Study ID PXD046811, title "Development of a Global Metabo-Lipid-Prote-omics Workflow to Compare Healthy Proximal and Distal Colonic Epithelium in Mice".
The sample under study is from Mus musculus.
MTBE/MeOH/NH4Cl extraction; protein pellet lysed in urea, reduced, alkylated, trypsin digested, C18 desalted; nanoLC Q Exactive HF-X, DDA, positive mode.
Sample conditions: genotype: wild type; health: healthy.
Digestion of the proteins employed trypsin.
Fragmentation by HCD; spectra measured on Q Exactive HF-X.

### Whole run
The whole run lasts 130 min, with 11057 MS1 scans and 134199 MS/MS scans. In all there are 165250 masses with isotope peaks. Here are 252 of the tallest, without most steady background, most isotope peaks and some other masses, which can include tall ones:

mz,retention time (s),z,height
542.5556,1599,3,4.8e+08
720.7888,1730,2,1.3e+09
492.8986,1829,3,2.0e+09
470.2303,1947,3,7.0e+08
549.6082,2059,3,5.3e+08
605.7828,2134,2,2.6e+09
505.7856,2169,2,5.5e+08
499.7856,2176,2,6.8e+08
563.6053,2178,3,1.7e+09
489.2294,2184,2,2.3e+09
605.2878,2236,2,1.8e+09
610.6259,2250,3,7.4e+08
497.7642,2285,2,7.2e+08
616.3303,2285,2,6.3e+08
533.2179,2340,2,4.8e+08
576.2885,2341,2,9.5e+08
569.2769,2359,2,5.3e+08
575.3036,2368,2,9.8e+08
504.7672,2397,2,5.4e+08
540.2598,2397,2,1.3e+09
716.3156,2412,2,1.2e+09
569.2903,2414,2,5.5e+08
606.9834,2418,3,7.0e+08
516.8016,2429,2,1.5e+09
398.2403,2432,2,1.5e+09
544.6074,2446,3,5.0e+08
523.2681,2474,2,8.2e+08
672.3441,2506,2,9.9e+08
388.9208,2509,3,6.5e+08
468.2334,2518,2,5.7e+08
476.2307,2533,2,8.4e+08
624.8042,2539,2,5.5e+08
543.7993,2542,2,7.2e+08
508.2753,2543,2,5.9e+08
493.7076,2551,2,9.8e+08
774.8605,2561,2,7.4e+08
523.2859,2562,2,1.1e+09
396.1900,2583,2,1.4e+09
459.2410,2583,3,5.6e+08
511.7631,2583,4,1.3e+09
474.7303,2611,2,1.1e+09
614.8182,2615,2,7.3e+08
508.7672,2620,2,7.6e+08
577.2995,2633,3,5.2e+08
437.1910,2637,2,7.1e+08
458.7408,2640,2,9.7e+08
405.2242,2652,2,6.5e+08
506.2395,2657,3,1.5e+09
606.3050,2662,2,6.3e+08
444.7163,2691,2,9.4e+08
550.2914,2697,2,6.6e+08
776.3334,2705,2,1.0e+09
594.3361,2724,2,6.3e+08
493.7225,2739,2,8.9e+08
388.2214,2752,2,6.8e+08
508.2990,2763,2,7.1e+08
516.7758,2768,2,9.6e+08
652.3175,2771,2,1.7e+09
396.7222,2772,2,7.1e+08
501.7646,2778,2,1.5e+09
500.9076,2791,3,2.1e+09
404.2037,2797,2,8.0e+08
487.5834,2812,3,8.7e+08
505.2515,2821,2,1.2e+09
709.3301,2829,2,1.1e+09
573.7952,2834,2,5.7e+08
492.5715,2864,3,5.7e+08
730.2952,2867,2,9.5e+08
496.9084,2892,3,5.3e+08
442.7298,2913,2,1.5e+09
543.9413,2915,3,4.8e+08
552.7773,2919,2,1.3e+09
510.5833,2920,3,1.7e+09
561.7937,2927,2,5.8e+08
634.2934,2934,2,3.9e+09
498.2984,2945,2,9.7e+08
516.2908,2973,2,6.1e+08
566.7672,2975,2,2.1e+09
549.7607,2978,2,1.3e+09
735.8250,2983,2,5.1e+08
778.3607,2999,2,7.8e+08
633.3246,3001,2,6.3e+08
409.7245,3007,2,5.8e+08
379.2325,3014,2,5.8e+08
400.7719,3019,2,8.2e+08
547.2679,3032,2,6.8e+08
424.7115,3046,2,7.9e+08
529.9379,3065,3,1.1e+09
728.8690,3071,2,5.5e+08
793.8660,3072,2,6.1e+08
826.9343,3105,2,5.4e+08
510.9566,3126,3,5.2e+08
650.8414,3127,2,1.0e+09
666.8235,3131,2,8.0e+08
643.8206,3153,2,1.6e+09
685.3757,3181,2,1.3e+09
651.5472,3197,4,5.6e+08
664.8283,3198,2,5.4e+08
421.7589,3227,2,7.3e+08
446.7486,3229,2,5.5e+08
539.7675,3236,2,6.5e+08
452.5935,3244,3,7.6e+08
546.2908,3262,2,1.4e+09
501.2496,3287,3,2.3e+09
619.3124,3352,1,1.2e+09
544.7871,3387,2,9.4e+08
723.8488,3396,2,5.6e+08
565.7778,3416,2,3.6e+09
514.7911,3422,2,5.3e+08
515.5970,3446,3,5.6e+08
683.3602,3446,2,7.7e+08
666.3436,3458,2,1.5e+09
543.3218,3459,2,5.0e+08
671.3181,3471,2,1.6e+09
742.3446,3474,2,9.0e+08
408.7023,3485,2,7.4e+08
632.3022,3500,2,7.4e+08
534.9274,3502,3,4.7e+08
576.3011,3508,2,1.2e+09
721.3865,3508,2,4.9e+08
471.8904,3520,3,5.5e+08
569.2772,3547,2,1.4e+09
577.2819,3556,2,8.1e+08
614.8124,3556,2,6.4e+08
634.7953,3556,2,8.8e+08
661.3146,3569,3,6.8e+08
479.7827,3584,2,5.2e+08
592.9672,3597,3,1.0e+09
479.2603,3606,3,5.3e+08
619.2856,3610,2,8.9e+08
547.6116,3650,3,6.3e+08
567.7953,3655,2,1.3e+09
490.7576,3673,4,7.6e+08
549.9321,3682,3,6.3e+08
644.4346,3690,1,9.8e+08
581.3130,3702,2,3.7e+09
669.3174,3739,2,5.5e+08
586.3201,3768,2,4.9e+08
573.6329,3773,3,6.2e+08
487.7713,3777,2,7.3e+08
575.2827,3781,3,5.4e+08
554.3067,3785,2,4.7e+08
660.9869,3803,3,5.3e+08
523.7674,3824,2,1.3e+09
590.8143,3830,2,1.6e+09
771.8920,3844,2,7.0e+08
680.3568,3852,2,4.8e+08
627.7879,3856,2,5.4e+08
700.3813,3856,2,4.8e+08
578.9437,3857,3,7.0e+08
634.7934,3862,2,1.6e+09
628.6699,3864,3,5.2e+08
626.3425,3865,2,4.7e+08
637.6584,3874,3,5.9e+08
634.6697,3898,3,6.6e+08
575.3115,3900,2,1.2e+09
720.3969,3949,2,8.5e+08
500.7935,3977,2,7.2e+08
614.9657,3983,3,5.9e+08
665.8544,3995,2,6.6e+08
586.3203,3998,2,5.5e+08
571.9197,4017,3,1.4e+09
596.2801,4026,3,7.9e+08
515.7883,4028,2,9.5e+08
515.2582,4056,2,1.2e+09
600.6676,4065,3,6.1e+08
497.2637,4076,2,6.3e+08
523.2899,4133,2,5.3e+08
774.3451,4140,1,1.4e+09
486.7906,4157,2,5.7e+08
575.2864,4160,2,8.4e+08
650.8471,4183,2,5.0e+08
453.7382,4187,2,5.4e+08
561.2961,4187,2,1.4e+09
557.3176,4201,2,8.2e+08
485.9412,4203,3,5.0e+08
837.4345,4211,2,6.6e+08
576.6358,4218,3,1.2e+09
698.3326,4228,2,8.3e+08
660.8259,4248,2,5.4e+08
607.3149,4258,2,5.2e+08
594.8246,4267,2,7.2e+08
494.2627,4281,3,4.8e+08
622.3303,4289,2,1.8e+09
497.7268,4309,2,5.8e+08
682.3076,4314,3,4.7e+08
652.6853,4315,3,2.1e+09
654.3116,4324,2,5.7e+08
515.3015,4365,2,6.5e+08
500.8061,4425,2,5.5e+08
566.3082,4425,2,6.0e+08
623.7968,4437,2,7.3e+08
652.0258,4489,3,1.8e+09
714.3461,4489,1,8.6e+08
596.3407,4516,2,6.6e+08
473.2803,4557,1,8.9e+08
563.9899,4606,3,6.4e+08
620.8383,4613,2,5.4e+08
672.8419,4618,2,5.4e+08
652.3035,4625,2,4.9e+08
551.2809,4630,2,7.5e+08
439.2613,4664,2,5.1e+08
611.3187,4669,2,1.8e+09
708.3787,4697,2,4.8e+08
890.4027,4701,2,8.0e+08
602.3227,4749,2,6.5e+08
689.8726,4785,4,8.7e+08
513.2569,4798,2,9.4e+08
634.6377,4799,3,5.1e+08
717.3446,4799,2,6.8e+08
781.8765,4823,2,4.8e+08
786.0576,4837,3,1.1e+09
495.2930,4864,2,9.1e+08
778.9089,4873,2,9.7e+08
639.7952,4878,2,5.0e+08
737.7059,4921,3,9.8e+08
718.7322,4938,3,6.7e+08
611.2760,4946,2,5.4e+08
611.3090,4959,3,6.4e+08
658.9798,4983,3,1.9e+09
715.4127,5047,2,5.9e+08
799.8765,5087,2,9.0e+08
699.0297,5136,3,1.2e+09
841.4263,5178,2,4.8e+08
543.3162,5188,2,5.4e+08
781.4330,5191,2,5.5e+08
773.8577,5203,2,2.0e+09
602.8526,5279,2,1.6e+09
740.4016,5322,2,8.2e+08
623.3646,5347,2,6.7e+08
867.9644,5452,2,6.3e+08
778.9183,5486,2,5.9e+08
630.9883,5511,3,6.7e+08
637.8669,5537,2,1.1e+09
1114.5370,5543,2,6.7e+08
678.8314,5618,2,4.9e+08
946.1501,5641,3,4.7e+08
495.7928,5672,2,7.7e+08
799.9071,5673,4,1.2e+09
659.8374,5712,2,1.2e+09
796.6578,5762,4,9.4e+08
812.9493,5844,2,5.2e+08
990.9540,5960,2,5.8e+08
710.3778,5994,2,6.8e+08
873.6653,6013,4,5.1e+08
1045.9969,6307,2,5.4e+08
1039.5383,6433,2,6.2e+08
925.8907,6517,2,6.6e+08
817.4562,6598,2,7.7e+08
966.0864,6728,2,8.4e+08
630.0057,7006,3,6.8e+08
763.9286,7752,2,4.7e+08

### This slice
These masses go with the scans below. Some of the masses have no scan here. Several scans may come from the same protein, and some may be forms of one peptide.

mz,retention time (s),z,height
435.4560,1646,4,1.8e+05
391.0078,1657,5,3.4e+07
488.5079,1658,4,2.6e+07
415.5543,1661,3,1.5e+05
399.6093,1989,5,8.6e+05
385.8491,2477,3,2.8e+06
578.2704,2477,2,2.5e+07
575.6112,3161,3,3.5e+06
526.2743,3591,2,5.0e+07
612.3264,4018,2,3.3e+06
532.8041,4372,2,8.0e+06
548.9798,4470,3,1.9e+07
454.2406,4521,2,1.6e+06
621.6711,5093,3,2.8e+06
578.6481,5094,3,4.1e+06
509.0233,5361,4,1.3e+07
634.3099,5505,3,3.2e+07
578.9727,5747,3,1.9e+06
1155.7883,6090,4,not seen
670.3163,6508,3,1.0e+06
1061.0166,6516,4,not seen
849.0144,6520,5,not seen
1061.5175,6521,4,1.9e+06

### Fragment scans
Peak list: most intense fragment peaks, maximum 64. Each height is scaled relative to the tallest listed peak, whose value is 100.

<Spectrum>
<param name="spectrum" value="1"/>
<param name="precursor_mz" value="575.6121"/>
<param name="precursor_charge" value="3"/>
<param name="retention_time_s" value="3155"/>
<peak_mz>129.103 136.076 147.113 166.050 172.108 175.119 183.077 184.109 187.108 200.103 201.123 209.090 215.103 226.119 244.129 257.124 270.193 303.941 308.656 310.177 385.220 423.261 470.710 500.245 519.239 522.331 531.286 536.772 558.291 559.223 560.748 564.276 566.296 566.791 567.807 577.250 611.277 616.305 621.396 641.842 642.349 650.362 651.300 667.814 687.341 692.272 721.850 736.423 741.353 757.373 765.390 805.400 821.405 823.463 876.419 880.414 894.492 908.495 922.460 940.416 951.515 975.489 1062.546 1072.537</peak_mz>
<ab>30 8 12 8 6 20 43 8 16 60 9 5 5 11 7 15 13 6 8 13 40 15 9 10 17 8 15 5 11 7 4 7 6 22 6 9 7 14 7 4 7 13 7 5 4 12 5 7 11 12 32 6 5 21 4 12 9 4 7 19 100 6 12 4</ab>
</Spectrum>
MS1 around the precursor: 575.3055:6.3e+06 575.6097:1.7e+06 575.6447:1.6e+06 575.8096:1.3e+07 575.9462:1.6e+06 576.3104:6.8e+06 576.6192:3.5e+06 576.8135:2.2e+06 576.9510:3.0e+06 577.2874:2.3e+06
Peaks accounted for: 175.119 (y1), 577.250 (y5), 692.272 (y6), 560.748 (y9^2+), 611.277 (y10^2+), 667.814 (y11^2+), 741.353 (y12^2+), 805.400 (y13^2+), 244.129 (b2), 226.119 (b2-H2O)
Ranked matches:
1) DKFLTWNKN(deam)GC(cam)ANR (prob. 85%)
Protein: Regenerating islet-derived protein 4 (Reg4, Q9D8G5)

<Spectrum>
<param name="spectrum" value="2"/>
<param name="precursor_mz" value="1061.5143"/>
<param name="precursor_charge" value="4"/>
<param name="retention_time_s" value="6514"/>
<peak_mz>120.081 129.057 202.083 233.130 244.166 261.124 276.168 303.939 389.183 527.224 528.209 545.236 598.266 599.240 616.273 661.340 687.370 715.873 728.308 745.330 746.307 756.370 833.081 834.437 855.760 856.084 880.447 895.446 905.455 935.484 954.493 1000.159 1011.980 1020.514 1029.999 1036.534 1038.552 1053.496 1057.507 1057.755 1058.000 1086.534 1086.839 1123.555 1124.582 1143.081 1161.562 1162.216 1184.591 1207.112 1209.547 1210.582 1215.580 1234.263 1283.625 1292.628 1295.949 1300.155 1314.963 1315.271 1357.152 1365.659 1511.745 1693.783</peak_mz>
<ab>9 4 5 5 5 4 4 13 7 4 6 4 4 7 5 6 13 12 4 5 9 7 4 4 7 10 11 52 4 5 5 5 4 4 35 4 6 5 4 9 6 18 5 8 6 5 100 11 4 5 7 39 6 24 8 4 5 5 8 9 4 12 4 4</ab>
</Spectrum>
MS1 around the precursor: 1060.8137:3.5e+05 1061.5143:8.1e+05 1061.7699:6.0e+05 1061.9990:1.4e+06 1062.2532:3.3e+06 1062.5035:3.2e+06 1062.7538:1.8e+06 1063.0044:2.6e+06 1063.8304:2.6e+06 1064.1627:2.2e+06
Peaks accounted for: 687.370 (y6), 834.437 (y7), 935.484 (y8), 1036.534 (y9), 1123.555 (y10), 1511.745 (y13), 756.370 (y13^2+), 895.446 (b15^2+), 1020.514 (b17^2+), 833.081 (b21^3+), 1292.628 (b22^2+), 1283.625 (b22-H2O^2+), 1357.152 (b23-H2O^2+), 389.183 (internal-PYQ), 120.081 (immonium F)
Ranked matches:
1) TLDAMAFN(deam)KFNVLHWHIVDDQSFPYQSTTFPELSNK via the M+1 peak (prob. 45%)
2) TLDAMAFNKFN(deam)VLHWHIVDDQSFPYQSTTFPELSNK via the M+1 peak (prob. 40%)
3) TLDAMAFNKFNVLHWHIVDDQSFPYQSTTFPELSNK via the M+2 peak (prob. 5%)
Deamidation and a 13C precursor both add about 1 Da.
Protein: Beta-hexosaminidase subunit beta (Hexb, P20060)

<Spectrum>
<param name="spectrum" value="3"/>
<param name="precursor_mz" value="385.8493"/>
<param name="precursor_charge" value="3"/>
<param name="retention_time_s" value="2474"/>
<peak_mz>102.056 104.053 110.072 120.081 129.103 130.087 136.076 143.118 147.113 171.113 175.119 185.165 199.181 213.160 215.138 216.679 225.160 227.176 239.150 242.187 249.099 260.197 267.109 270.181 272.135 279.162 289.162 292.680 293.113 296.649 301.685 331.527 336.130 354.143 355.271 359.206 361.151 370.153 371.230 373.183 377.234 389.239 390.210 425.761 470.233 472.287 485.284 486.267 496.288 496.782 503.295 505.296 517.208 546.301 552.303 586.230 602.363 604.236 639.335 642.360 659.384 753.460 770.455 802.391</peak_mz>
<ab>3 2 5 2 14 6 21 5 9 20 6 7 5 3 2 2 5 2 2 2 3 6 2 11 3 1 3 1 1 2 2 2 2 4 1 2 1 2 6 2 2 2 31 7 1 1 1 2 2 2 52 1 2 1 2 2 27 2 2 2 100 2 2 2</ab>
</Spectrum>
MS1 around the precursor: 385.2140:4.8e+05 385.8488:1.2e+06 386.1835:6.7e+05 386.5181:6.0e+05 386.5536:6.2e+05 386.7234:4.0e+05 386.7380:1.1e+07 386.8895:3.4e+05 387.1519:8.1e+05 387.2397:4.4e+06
Peaks accounted for: 147.113 (y1), 260.197 (y2), 389.239 (y3), 552.303 (y4), 639.335 (y5), 802.391 (y6), 470.233 (y7^2+), 354.143 (b3), 517.208 (b4), 604.236 (b5), 129.103 (y1-H2O), 130.087 (y1-NH3), 242.187 (y2-H2O), 371.230 (y3-H2O), 336.130 (b3-H2O), 586.230 (b5-H2O), 102.056 (immonium E), 110.072 (immonium H), 136.076 (immonium Y)
Ranked matches:
1) SEHYSYELK (prob. 99%)
Protein: Beta-hexosaminidase subunit beta (Hexb, P20060)

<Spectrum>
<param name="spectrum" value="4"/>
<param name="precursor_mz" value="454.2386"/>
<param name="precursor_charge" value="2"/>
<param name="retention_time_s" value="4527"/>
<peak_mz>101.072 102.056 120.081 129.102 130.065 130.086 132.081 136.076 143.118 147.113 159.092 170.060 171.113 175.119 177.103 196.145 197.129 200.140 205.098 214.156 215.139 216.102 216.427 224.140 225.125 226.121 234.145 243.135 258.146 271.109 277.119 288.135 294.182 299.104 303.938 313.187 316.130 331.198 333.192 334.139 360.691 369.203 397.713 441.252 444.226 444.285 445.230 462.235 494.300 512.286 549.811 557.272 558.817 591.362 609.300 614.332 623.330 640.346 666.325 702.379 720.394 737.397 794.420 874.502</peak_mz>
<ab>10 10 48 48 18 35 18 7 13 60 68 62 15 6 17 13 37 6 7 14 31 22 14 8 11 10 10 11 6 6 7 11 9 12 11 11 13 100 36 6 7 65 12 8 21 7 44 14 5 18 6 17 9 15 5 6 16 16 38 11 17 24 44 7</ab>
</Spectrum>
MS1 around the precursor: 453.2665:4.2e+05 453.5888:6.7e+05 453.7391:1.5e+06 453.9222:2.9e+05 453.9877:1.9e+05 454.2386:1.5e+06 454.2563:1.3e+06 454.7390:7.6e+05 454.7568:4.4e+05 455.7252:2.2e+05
Peaks accounted for: 147.113 (y1), 333.192 (y2), 462.235 (y3), 609.300 (y4), 666.325 (y5), 129.102 (y1-H2O), 130.086 (y1-NH3), 444.226 (y3-H2O), 224.140 (b2-H2O), 225.125 (b2-NH3), 557.272 (b5-H2O), 101.072 (a1), 214.156 (a2), 445.230 (p-H2O^2+), 316.130 (internal-GFE-H2O), 334.139 (internal-GFE), 102.056 (immonium E), 120.081 (immonium F), 159.092 (immonium W)
Ranked matches:
1) QLGFEWK (prob. 99%)
Protein: 5'-AMP-activated protein kinase catalytic subunit alpha-2 (Prkaa2, Q8BRK8)

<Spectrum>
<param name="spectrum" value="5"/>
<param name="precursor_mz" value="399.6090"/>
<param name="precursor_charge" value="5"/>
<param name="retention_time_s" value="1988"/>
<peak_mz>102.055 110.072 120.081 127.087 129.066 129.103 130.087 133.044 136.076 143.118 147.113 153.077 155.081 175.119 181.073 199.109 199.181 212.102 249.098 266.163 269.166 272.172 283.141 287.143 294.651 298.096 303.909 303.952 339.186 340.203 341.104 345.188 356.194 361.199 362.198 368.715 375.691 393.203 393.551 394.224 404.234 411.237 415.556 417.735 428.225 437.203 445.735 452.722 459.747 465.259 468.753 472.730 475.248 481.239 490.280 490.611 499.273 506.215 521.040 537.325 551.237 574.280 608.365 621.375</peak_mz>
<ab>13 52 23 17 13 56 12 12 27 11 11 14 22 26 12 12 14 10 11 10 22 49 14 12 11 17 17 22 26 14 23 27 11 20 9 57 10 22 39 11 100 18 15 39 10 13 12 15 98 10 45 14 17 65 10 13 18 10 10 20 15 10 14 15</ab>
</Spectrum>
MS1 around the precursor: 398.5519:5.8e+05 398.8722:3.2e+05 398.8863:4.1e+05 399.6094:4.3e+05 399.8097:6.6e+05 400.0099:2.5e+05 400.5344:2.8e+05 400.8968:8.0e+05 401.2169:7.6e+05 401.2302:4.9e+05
Peaks accounted for: 175.119 (y1), 272.172 (y2), 537.325 (y4), 269.166 (y4^2+), 608.365 (y5), 340.203 (y6^2+), 368.715 (y7^2+), 404.234 (y8^2+), 468.753 (y9^2+), 345.188 (y10^3+), 415.556 (y13^3+), 181.073 (b1), 341.104 (b2), 551.237 (b4), 375.691 (b6^2+), 283.141 (b7^3+), 452.722 (b8^2+), 481.239 (b9^2+), 459.747 (y9-H2O^2+), 472.730 (b9-NH3^2+), 153.077 (a1), 127.087 (internal-PG-CO), 129.066 (internal-AG), 155.081 (internal-PG), 212.102 (internal-PGG), 266.163 (internal-HK), 499.273 (internal-C(cam)PLK), 102.055 (immonium E), 110.072 (immonium H), 133.044 (immonium C(cam))
Ranked matches:
1) (carb)-HC(cam)PLKAPGGPEAGAAHKPR (prob. 90%)
Protein: RIKEN cDNA 2200002D01 gene (2200002D01Rik, Q9D809)

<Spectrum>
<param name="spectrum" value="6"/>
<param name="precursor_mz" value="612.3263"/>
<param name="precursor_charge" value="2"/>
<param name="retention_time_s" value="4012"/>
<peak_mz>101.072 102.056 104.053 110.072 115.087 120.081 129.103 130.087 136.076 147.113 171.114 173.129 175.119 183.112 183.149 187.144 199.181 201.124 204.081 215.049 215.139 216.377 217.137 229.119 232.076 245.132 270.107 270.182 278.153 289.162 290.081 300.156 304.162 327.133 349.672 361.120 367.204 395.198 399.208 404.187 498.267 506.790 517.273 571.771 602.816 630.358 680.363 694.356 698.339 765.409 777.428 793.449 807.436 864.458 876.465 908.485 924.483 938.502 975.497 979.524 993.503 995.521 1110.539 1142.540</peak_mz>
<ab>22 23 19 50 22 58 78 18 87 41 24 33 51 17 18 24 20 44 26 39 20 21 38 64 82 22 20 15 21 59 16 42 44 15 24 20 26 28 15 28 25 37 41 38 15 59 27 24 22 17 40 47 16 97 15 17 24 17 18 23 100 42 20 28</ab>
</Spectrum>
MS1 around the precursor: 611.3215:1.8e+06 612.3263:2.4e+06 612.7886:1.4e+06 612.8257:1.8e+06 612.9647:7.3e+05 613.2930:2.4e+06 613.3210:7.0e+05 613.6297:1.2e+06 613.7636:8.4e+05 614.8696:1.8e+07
Peaks accounted for: 147.113 (y1), 680.363 (y5), 793.449 (y6), 924.483 (y7), 995.521 (y8), 498.267 (y8^2+), 229.119 (b2), 300.156 (b3), 129.103 (y1-H2O), 130.087 (y1-NH3), 201.124 (a2), 102.056 (immonium E), 104.053 (immonium M), 120.081 (immonium F)
Ranked matches:
1) LDAMLEEFKK (prob. 90%)
Protein: Metal transporter CNNM4 (Cnnm4, Q69ZF7) (or a close relative)
Likely interfering peptide: AC(cam)ESFLLDNR (2+, m/z 612.79): 175.119 (y1), 232.076 (b2), 289.162 (y2), 361.120 (b3), 404.187 (y3), 517.273 (y4), 630.358 (y5), 777.428 (y6), 864.458 (y7), 993.503 (y8)

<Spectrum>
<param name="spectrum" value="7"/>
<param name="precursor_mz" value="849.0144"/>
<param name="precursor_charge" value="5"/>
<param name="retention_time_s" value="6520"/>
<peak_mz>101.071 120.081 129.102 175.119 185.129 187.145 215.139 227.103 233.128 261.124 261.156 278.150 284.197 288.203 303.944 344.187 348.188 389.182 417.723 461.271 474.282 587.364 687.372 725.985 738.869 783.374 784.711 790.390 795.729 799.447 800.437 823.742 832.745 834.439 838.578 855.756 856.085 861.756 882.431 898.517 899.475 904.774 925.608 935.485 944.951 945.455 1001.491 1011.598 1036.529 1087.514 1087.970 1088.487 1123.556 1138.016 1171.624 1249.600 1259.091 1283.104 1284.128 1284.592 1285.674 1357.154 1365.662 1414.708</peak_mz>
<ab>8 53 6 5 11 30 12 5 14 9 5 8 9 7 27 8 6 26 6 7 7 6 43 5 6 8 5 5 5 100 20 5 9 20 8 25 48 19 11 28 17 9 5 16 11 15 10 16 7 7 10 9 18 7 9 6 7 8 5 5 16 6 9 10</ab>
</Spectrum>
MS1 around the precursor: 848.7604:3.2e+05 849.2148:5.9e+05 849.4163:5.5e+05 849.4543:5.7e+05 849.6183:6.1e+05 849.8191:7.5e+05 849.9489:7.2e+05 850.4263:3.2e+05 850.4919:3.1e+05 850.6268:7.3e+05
Peaks accounted for: 261.156 (y2), 348.188 (y3), 461.271 (y4), 687.372 (y6), 344.187 (y6^2+), 834.439 (y7), 417.723 (y7^2+), 935.485 (y8), 1036.529 (y9), 1123.556 (y10), 215.139 (b2), 832.745 (b21^3+), 861.756 (b22^3+), 1365.662 (b23^2+), 129.102 (y1-H2O), 1283.104 (b22-H2O^2+), 1357.154 (b23-NH3^2+), 187.145 (a2), 389.182 (internal-PYQ), 101.071 (immonium Q), 120.081 (immonium F)
Ranked matches:
1) TLDAMAFNKFNVLHWHIVDDQSFPYQSTTFPELSNK (prob. 90%)
Protein: Beta-hexosaminidase subunit beta (Hexb, P20060)

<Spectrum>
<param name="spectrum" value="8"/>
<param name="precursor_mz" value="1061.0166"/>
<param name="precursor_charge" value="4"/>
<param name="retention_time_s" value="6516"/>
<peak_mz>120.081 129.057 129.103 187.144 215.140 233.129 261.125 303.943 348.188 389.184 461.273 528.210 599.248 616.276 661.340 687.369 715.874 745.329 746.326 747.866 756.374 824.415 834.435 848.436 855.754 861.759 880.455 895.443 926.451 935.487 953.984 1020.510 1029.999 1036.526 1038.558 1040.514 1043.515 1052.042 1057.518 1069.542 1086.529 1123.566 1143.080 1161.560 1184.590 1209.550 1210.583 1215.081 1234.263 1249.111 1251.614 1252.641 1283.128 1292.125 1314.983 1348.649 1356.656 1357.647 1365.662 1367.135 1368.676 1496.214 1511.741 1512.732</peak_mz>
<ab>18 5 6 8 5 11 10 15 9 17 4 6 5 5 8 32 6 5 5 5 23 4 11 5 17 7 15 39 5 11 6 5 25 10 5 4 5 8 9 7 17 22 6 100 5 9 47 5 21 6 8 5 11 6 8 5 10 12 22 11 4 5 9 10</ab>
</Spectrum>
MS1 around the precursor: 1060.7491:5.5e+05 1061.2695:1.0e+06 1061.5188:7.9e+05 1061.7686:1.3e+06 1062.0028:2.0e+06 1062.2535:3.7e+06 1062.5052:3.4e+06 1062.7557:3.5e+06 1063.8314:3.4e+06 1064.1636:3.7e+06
Same neutral mass as scan 7, in a different charge state and at about the same time. Recurring here: scan 7's b23^2+, y3, y4, y6, y7, y8, y9 and y10.
Peaks accounted for: 348.188 (y3), 461.273 (y4), 687.369 (y6), 834.435 (y7), 935.487 (y8), 1036.526 (y9), 1123.566 (y10), 1251.614 (y11), 1511.741 (y13), 756.374 (y13^2+), 215.140 (b2), 1069.542 (b18^2+), 1184.590 (b20^2+), 1292.125 (b22^2+), 861.759 (b22^3+), 1365.662 (b23^2+), 129.103 (y1-H2O), 747.866 (y13-NH3^2+), 1283.128 (b22-H2O^2+), 1356.656 (b23-H2O^2+), 187.144 (a2), 389.184 (internal-PYQ), 120.081 (immonium F), 1512.732 (y13 iso1)
Ranked matches:
1) TLDAMAFNKFNVLHWHIVDDQSFPYQSTTFPELSNK (prob. 90%)
Protein: Beta-hexosaminidase subunit beta (Hexb, P20060)

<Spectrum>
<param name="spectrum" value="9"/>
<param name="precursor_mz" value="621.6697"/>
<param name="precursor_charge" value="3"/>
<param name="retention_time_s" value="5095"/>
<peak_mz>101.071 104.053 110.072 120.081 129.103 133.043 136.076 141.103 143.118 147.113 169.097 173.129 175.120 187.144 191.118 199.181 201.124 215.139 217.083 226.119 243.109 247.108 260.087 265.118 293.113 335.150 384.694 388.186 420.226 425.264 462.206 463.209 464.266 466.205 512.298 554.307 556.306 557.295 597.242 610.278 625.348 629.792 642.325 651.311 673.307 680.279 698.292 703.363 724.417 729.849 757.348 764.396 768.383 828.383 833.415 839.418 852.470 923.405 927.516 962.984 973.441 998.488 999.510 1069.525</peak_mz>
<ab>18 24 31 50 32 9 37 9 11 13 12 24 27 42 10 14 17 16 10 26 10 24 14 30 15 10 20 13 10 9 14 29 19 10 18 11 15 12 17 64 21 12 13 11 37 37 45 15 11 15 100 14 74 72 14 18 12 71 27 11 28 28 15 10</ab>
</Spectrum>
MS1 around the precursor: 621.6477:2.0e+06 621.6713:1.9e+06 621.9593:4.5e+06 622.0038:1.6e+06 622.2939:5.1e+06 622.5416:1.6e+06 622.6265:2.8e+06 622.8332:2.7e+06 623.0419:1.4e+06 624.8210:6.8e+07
Peaks accounted for: 175.120 (y1), 554.307 (y4), 625.348 (y5), 724.417 (y6), 852.470 (y7), 101.071 (immonium Q), 104.053 (immonium M), 110.072 (immonium H), 120.081 (immonium F), 136.076 (immonium Y)
Ranked matches:
1) KALVTGYFMQVAHLER (prob. 90%)
Protein: ATP-dependent RNA helicase DHX15 (Dhx15, O35286)
Likely interfering peptide: HQEAMTPAGLAFFQC(cam)R (3+, m/z 621.96): 335.150 (y2), 463.209 (y3), 466.205 (b4), 610.278 (y4), 698.292 (b6), 757.348 (y5), 828.383 (y6), 923.405 (b9), 998.488 (y8), 1069.525 (y9)

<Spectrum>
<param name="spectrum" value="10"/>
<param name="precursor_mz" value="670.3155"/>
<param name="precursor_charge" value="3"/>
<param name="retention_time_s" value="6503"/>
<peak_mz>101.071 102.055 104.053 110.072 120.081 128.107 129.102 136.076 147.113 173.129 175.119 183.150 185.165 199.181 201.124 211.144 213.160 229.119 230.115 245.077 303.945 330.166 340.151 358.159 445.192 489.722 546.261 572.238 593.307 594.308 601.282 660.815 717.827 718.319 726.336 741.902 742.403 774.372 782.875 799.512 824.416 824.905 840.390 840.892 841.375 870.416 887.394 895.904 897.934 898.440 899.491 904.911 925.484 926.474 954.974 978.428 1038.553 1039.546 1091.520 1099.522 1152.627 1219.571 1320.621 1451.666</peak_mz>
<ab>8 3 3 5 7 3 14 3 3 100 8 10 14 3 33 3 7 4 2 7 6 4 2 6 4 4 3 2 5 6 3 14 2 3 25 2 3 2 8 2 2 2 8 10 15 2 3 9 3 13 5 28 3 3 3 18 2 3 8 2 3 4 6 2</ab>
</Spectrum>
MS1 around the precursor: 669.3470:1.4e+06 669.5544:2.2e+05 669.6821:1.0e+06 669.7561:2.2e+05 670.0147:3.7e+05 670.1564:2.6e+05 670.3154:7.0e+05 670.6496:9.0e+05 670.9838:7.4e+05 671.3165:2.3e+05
Peaks accounted for: 175.119 (y1), 726.336 (y5), 841.375 (y6), 978.428 (y7), 489.722 (y7^2+), 1091.520 (y8), 546.261 (y8^2+), 1219.571 (y9), 1320.621 (y10), 660.815 (y10^2+), 1451.666 (y11), 782.875 (y12^2+), 840.390 (y13^2+), 904.911 (y14^2+), 201.124 (b2), 330.166 (b3), 445.192 (b4), 601.282 (y9-H2O^2+), 717.827 (y11-NH3^2+), 774.372 (y12-NH3^2+), 895.904 (y14-H2O^2+), 173.129 (a2), 229.119 (internal-VE), 230.115 (internal-TQ), 245.077 (internal-ED), 340.151 (internal-EDI-H2O), 358.159 (internal-EDI), 101.071 (immonium Q), 102.055 (immonium E), 104.053 (immonium M), 110.072 (immonium H), 120.081 (immonium F), 840.892 (y13^2+ iso1)
Ranked matches:
1) TVEDIMTQLHDC(cam)FMIR (prob. 99%)
Protein: Metal transporter CNNM4 (Cnnm4, Q69ZF7)

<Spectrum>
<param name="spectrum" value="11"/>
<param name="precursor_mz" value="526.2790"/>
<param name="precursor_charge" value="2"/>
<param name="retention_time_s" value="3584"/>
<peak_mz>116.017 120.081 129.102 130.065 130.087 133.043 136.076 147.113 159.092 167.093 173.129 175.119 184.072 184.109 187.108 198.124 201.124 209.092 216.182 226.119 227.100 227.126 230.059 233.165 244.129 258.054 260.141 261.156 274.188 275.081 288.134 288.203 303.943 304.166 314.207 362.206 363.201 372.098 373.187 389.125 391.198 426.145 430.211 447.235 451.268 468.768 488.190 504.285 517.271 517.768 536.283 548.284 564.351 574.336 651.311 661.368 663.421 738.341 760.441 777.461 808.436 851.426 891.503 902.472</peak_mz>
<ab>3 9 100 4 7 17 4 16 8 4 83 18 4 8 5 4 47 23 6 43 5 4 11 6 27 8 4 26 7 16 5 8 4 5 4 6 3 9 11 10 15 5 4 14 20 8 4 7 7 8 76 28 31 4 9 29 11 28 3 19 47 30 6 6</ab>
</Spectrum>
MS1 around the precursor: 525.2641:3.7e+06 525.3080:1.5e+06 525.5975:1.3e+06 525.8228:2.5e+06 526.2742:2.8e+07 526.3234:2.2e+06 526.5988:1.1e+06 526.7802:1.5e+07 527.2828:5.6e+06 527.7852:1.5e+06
Peaks accounted for: 147.113 (y1), 261.156 (y2), 447.235 (y3), 548.284 (y4), 661.368 (y5), 808.436 (y6), 468.768 (y7^2+), 244.129 (b2), 391.198 (b3), 504.285 (b4), 129.102 (y1-H2O), 130.087 (y1-NH3), 430.211 (y3-NH3), 226.119 (b2-H2O), 227.100 (b2-NH3), 373.187 (b3-H2O), 363.201 (a3), 517.768 (p-NH3^2+), 362.206 (internal-FLT), 120.081 (immonium F), 159.092 (immonium W)
Ranked matches:
1) DKFLTWNK (prob. 90%)
Protein: Regenerating islet-derived protein 4 (Reg4, Q9D8G5)
Likely interfering peptide: C(cam)NNVLYIR (2+, m/z 526.27): 175.119 (y1), 275.081 (b2), 288.203 (y2), 389.125 (b3), 451.268 (y3), 488.190 (b4), 564.351 (y4), 663.421 (y5), 777.461 (y6), 891.503 (y7)

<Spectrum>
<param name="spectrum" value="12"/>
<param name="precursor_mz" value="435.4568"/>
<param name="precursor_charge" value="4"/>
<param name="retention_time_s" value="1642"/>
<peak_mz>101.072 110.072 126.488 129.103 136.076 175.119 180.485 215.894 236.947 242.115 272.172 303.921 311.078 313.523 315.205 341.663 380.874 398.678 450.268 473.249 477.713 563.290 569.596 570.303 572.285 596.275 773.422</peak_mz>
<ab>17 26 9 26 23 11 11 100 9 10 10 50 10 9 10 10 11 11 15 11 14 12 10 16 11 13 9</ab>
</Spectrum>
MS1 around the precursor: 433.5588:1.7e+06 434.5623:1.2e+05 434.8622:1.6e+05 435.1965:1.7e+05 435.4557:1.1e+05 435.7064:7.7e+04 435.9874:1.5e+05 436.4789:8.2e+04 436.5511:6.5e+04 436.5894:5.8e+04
Peaks accounted for: 175.119 (y1), 272.172 (y2), 473.249 (y4), 570.303 (y5), 341.663 (b5^2+), 398.678 (b6^2+), 477.713 (b8^2+), 101.072 (immonium Q), 110.072 (immonium H)
Ranked matches:
1) SRWDHNTGQSPSNPR (prob. 99%)
Protein: NAD(P)H oxidase (H2O2-forming) (Duox2, A0A494BAW1)

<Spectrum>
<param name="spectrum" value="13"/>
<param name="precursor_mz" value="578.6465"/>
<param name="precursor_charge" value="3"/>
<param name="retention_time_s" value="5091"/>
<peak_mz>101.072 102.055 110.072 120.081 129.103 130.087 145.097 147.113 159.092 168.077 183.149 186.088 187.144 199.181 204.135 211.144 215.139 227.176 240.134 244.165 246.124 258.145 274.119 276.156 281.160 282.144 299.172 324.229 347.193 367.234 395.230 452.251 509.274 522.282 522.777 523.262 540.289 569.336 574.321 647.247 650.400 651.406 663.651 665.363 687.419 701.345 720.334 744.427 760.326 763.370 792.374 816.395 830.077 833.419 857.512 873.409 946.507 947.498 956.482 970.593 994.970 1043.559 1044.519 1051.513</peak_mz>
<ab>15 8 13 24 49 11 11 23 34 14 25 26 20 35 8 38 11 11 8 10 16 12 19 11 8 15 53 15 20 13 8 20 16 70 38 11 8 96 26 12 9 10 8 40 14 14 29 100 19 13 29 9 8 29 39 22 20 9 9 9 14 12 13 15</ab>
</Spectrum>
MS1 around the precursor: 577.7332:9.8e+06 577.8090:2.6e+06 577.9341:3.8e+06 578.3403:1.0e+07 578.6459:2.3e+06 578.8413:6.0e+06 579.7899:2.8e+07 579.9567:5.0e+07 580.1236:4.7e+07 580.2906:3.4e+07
Peaks accounted for: 147.113 (y1), 204.135 (y2), 452.251 (y4), 509.274 (y5), 665.363 (y7), 956.482 (b9), 129.103 (y1-H2O), 130.087 (y1-NH3), 110.072 (immonium H), 120.081 (immonium F)
Ranked matches:
1) IGHYVLGDTLGVGTFGK (prob. 90%)
Protein: 5'-AMP-activated protein kinase catalytic subunit alpha-2 (Prkaa2, Q8BRK8)
Likely interfering peptide: QGLLGINIAEK (2+, m/z 578.34): 186.088 (b2), 276.156 (y2), 299.172 (b3), 347.193 (y3), 574.321 (y5), 744.427 (y7), 857.512 (y8), 970.593 (y9)

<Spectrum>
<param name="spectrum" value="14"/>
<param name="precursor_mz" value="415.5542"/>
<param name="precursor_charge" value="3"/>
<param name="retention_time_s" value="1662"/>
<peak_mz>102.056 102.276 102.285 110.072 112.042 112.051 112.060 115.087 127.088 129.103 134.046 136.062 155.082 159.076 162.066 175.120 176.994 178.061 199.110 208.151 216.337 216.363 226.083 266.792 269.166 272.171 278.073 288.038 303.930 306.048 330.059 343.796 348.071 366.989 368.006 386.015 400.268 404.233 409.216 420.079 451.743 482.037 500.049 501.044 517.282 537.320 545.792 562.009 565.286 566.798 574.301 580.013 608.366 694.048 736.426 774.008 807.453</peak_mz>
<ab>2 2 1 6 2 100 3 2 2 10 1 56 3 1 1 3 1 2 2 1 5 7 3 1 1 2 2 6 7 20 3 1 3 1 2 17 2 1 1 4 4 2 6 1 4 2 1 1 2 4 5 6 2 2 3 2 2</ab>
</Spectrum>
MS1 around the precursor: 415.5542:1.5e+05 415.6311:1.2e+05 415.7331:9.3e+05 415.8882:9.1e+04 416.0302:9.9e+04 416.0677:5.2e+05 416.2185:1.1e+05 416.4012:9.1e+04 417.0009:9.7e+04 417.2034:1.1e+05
Against scan 5, this peptide measures about 749.37 Da lighter. Recurring here: that scan's y1, y2, y4, y4^2+, y5 and y8^2+.
Peaks accounted for: 175.120 (y1), 272.171 (y2), 400.268 (y3), 537.320 (y4), 269.166 (y4^2+), 608.366 (y5), 736.426 (y7), 807.453 (y8), 404.233 (y8^2+), 517.282 (y10^2+), 545.792 (y11^2+), 574.301 (y12^2+), 155.082 (b2), 565.286 (y12-H2O^2+), 127.088 (a2), 102.056 (immonium E), 110.072 (immonium H)
Ranked matches:
1) PGGPEAGAAHKPR (prob. 90%)
Protein: RIKEN cDNA 2200002D01 gene (2200002D01Rik, Q9D809)

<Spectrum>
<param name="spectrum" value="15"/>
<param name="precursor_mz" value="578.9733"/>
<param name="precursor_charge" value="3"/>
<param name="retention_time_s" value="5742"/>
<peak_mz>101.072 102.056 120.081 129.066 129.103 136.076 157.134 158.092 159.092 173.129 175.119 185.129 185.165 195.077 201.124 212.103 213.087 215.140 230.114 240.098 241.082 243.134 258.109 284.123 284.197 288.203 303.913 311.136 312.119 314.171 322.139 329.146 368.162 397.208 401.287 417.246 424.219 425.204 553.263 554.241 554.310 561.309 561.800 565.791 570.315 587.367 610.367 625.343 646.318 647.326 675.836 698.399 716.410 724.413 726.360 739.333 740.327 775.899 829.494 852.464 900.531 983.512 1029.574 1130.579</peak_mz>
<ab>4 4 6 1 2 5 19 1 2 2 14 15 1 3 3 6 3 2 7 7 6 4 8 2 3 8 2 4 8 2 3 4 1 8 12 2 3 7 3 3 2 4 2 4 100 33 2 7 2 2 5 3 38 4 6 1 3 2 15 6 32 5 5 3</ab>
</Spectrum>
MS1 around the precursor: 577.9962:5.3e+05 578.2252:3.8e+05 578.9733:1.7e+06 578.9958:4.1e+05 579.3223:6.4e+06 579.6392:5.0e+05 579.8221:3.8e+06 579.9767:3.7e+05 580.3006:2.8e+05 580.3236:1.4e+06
Compared with scan 9, this peptide measures about 128.09 Da lighter. Shared peaks include that scan's y1, y4, y5, y6 and y7.
Peaks accounted for: 175.119 (y1), 417.246 (y3), 554.310 (y4), 625.343 (y5), 724.413 (y6), 852.464 (y7), 983.512 (y8), 1130.579 (y9), 565.791 (y9^2+), 647.326 (y10^2+), 675.836 (y11^2+), 726.360 (y12^2+), 775.899 (y13^2+), 185.129 (b2), 284.197 (b3), 158.092 (y1-NH3), 157.134 (a2), 322.139 (internal-TGY), 368.162 (internal-GYF), 101.072 (immonium Q), 102.056 (immonium E), 120.081 (immonium F), 136.076 (immonium Y)
Ranked matches:
1) ALVTGYFMQVAHLER (prob. 99%)
Protein: ATP-dependent RNA helicase DHX15 (Dhx15, O35286)

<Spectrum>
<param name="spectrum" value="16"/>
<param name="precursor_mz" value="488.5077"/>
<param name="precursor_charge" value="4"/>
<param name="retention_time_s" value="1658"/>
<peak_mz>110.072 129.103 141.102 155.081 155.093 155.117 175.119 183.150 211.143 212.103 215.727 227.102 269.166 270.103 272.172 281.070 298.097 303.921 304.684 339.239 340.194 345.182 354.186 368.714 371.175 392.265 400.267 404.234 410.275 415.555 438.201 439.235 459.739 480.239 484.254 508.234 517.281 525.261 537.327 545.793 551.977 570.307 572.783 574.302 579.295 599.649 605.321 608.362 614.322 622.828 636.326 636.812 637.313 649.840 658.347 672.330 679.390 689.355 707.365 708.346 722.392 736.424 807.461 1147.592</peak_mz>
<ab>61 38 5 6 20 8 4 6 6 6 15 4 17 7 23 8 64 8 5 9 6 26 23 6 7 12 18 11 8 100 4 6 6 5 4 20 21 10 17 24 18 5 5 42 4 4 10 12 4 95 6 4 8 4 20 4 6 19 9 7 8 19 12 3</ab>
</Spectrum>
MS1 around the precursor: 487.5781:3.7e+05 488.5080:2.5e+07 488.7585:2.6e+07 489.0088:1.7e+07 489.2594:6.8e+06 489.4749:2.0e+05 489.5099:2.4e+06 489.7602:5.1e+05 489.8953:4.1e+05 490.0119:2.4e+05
Against scan 5, this peptide measures about 43.01 Da lighter. Recurring here: that scan's y1, y2, y4, y4^2+, y5, y7^2+, y8^2+ and y13^3+. Shifted by that mass, divided by the ion's charge: that scan's b2 to 298.097, b4 to 508.234, b6^2+ to 354.186, b9^2+ to 459.739.
Peaks accounted for: 175.119 (y1), 272.172 (y2), 400.267 (y3), 537.327 (y4), 269.166 (y4^2+), 608.362 (y5), 304.684 (y5^2+), 736.424 (y7), 368.714 (y7^2+), 807.461 (y8), 404.234 (y8^2+), 517.281 (y10^2+), 545.793 (y11^2+), 1147.592 (y12), 574.302 (y12^2+), 622.828 (y13^2+), 415.555 (y13^3+), 658.347 (y14^2+), 439.235 (y14^3+), 722.392 (y15^2+), 551.977 (y17^3+), 605.321 (y18^3+), 298.097 (b2), 508.234 (b4), 636.326 (b5), 707.365 (b6), 354.186 (b6^2+), 459.739 (b9^2+), 572.783 (b11^2+), 636.812 (b13^2+), 672.330 (b14^2+), 649.840 (y14-NH3^2+), 689.355 (b6-H2O), 345.182 (b6-H2O^2+), 270.103 (a2), 480.239 (a4), 484.254 (p-NH3^4+), 155.081 (internal-PG), 183.150 (internal-PL-CO), 211.143 (internal-PL), 212.103 (internal-PGG), 227.102 (internal-PE), 339.239 (internal-PLK), 371.175 (internal-C(cam)PL), 410.275 (internal-PLKA), 438.201 (internal-PGGPE), 110.072 (immonium H)
Ranked matches:
1) HC(cam)PLKAPGGPEAGAAHKPR (prob. 99%)
Protein: RIKEN cDNA 2200002D01 gene (2200002D01Rik, Q9D809)

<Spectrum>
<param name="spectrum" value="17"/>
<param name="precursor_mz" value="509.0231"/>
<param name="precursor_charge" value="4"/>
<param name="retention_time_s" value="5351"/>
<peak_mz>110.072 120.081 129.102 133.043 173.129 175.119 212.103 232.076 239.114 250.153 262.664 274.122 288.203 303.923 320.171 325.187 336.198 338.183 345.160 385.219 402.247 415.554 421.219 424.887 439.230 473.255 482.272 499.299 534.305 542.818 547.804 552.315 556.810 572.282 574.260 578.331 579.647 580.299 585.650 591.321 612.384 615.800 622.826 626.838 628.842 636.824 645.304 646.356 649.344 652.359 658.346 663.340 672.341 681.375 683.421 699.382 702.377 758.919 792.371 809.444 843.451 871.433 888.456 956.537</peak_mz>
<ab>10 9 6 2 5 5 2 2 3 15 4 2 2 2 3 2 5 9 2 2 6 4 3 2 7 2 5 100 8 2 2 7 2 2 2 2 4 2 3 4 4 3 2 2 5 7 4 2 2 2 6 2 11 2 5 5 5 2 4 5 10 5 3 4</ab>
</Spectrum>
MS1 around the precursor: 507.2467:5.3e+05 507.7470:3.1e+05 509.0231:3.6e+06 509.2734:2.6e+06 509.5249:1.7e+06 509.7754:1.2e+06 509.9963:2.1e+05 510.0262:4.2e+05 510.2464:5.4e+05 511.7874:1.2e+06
Peaks accounted for: -
Ranked matches: none found

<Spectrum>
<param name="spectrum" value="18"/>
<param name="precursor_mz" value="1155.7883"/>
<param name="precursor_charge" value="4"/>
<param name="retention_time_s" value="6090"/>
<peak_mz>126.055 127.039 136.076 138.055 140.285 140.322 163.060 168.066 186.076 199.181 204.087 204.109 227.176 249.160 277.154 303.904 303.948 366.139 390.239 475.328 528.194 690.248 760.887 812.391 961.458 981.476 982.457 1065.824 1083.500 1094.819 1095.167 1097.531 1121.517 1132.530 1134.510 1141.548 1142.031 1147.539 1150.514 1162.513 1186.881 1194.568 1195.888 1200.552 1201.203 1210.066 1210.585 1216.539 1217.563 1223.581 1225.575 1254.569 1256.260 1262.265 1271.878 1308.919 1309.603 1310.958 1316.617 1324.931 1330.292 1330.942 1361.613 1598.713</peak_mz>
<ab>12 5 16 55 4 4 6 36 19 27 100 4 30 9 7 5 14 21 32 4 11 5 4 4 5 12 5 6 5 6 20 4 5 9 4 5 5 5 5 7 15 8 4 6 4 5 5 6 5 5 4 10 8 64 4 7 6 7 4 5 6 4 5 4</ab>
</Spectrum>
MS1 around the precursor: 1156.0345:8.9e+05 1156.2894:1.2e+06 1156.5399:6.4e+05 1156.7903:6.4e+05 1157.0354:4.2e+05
Peaks accounted for: -
Ranked matches: unassigned

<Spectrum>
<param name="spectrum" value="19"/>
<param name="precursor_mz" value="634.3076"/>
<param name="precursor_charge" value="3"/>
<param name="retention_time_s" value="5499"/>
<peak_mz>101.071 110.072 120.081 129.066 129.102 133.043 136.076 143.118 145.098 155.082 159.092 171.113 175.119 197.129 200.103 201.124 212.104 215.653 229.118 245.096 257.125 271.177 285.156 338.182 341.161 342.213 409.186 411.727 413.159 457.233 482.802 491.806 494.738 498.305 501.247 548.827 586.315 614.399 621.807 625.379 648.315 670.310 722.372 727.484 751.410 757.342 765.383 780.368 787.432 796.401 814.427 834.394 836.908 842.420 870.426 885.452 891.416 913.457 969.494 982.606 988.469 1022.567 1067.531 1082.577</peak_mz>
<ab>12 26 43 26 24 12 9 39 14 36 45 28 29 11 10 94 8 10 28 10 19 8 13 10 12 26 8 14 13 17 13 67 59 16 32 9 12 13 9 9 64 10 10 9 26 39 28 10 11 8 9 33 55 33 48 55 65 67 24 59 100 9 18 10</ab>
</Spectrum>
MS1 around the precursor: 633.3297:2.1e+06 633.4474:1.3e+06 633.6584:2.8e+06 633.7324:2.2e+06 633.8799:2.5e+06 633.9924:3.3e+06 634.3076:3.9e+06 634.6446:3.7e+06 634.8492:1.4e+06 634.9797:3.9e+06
Peaks accounted for: 175.119 (y1), 338.182 (y2), 501.247 (y3), 648.315 (y4), 834.394 (y5), 891.416 (y6), 988.469 (y7), 494.738 (y7^2+), 780.368 (y12^2+), 836.908 (y13^2+), 229.118 (b2), 498.305 (b4), 842.420 (b7), 913.457 (b8), 457.233 (b8^2+), 1067.531 (b10), 409.186 (y5-NH3^2+), 201.124 (a2), 814.427 (a7), 155.082 (internal-PG), 341.161 (internal-PGW), 120.081 (immonium F), 133.043 (immonium C(cam)), 136.076 (immonium Y), 159.092 (immonium W)
Ranked matches:
1) DILRPSC(cam)APGWFYYR (prob. 99%)
Protein: Regenerating islet-derived protein 4 (Reg4, Q9D8G5)

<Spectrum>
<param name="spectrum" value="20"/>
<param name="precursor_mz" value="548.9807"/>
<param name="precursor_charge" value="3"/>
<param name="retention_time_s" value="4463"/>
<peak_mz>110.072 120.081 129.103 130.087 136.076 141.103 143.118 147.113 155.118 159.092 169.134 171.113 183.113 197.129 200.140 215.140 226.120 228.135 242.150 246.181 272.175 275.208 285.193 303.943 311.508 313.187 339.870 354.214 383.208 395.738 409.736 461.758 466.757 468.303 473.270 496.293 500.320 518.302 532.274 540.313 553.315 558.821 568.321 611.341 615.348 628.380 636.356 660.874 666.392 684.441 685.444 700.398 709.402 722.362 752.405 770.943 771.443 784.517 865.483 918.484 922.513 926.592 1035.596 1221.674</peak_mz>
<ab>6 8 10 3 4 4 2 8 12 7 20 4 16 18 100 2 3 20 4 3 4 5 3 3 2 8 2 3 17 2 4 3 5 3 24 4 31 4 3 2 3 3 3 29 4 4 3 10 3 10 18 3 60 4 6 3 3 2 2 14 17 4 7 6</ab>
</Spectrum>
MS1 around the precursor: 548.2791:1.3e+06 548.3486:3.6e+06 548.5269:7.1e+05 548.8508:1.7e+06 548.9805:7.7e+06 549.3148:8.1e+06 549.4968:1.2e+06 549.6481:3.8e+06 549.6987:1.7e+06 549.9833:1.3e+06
Peaks accounted for: 147.113 (y1), 275.208 (y2), 500.320 (y4), 615.348 (y5), 752.405 (y6), 865.483 (y7), 922.513 (y8), 461.758 (y8^2+), 1035.596 (y9), 518.302 (y9^2+), 1221.674 (y10), 611.341 (y10^2+), 660.874 (y11^2+), 709.402 (y12^2+), 473.270 (y12^3+), 228.135 (b2), 129.103 (y1-H2O), 130.087 (y1-NH3), 242.150 (y4-NH3^2+), 700.398 (y12-H2O^2+), 200.140 (a2), 143.118 (internal-IG-CO), 169.134 (internal-PV-CO), 171.113 (internal-IG), 197.129 (internal-PV), 226.120 (internal-PQ), 354.214 (internal-PQK), 383.208 (internal-PVW), 496.293 (internal-LPVW), 553.315 (internal-PVWIG), 110.072 (immonium H), 159.092 (immonium W)
Ranked matches:
1) NLPVWIGLHDPQKK (prob. 99%)
Protein: Regenerating islet-derived protein 4 (Reg4, Q9D8G5)

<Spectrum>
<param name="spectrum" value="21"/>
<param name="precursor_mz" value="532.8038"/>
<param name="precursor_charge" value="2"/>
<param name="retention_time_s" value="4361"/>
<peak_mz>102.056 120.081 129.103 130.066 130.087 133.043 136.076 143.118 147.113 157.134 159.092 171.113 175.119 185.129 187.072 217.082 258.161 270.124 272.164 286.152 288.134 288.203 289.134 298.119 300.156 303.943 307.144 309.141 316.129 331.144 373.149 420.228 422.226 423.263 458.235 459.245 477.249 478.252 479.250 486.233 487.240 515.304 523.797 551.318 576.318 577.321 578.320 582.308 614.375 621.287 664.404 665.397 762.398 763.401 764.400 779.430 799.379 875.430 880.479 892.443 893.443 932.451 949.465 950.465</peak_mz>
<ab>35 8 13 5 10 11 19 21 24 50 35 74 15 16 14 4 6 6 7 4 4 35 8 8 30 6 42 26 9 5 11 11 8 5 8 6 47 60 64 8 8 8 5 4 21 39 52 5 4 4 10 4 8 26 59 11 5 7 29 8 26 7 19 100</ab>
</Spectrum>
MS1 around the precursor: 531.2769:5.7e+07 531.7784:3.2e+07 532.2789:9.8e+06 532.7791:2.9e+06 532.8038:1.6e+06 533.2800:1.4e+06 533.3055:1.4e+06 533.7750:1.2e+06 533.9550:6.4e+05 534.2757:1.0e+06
Peaks accounted for: 147.113 (y1), 423.263 (y3), 551.318 (y4), 664.404 (y5), 779.430 (y6), 880.479 (y7), 185.129 (b2), 129.103 (y1-H2O), 130.087 (y1-NH3), 762.398 (y6-NH3), 157.134 (a2), 523.797 (p-H2O^2+), 136.076 (immonium Y)
Ranked matches:
1) ALTDLQYIK (prob. 99%)
Protein: Metal transporter CNNM4 (Cnnm4, Q69ZF7)
Likely interfering peptide: LGEWVGLC(cam)K (2+, m/z 531.28): 171.113 (b2), 300.156 (b3), 307.144 (y2), 420.228 (y3), 477.249 (y4), 486.233 (b4), 576.318 (y5)

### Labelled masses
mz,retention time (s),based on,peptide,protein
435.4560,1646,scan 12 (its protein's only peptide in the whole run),SRWDHNTGQSPSNPR,Duox2 (rests on one peptide)
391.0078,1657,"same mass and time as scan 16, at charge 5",HC(cam)PLKAPGGPEAGAAHKPR,RIKEN cDNA 2200002D01 gene (Q9D809)
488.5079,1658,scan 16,HC(cam)PLKAPGGPEAGAAHKPR,RIKEN cDNA 2200002D01 gene (Q9D809)
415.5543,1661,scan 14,PGGPEAGAAHKPR,RIKEN cDNA 2200002D01 gene (Q9D809)
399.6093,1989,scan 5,(carb)-HC(cam)PLKAPGGPEAGAAHKPR,RIKEN cDNA 2200002D01 gene (Q9D809)
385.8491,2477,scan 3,SEHYSYELK,Hexb
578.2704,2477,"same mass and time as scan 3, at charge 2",SEHYSYELK,Hexb
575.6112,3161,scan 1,DKFLTWNKN(deam)GC(cam)ANR,Reg4
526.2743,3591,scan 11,DKFLTWNK,Reg4
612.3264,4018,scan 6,LDAMLEEFKK,Cnnm4 (or a close relative)
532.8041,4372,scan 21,ALTDLQYIK,Cnnm4
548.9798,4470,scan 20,NLPVWIGLHDPQKK,Reg4
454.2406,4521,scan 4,QLGFEWK,Prkaa2
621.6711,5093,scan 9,KALVTGYFMQVAHLER,Dhx15
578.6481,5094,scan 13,IGHYVLGDTLGVGTFGK,Prkaa2
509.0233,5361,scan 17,no label,-
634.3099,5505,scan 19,DILRPSC(cam)APGWFYYR,Reg4
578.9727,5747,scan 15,ALVTGYFMQVAHLER,Dhx15
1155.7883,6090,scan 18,no label,-
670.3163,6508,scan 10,TVEDIMTQLHDC(cam)FMIR,Cnnm4
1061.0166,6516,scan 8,TLDAMAFNKFNVLHWHIVDDQSFPYQSTTFPELSNK,Hexb
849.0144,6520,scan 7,TLDAMAFNKFNVLHWHIVDDQSFPYQSTTFPELSNK,Hexb
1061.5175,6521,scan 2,TLDAMAFN(deam)KFNVLHWHIVDDQSFPYQSTTFPELSNK via the M+1 peak (uncertain),Hexb

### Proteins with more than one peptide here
- Scans 1, 11, 19 and 20: 4 peptides of Regenerating islet-derived protein 4 (Reg4, Q9D8G5). These scans cover residues 23-37, 88-101 and 135-148 of its 157 residues.
- Scans 2, 3, 7 and 8: 2 peptides of Beta-hexosaminidase subunit beta (Hexb, P20060). These scans cover residues 201-236 and 405-413 of its 536 residues.
- Scans 4 and 13: 2 peptides of 5'-AMP-activated protein kinase catalytic subunit alpha-2 (Prkaa2, Q8BRK8). These scans cover residues 13-29 and 425-431 of its 552 residues.
- Scans 5, 14 and 16: 2 peptides of RIKEN cDNA 2200002D01 gene (2200002D01Rik, Q9D809). These scans cover residues 27-45 of its 114 residues.
- Scans 6, 10 and 21: 3 peptides of Metal transporter CNNM4 (Cnnm4, Q69ZF7). These scans cover residues 369-384, 455-464 and 698-706 of its 771 residues. 1 of the peptides could also come from a close relative.
- Scans 9 and 15: 2 peptides of ATP-dependent RNA helicase DHX15 (Dhx15, O35286). These scans cover residues 691-706 of its 795 residues.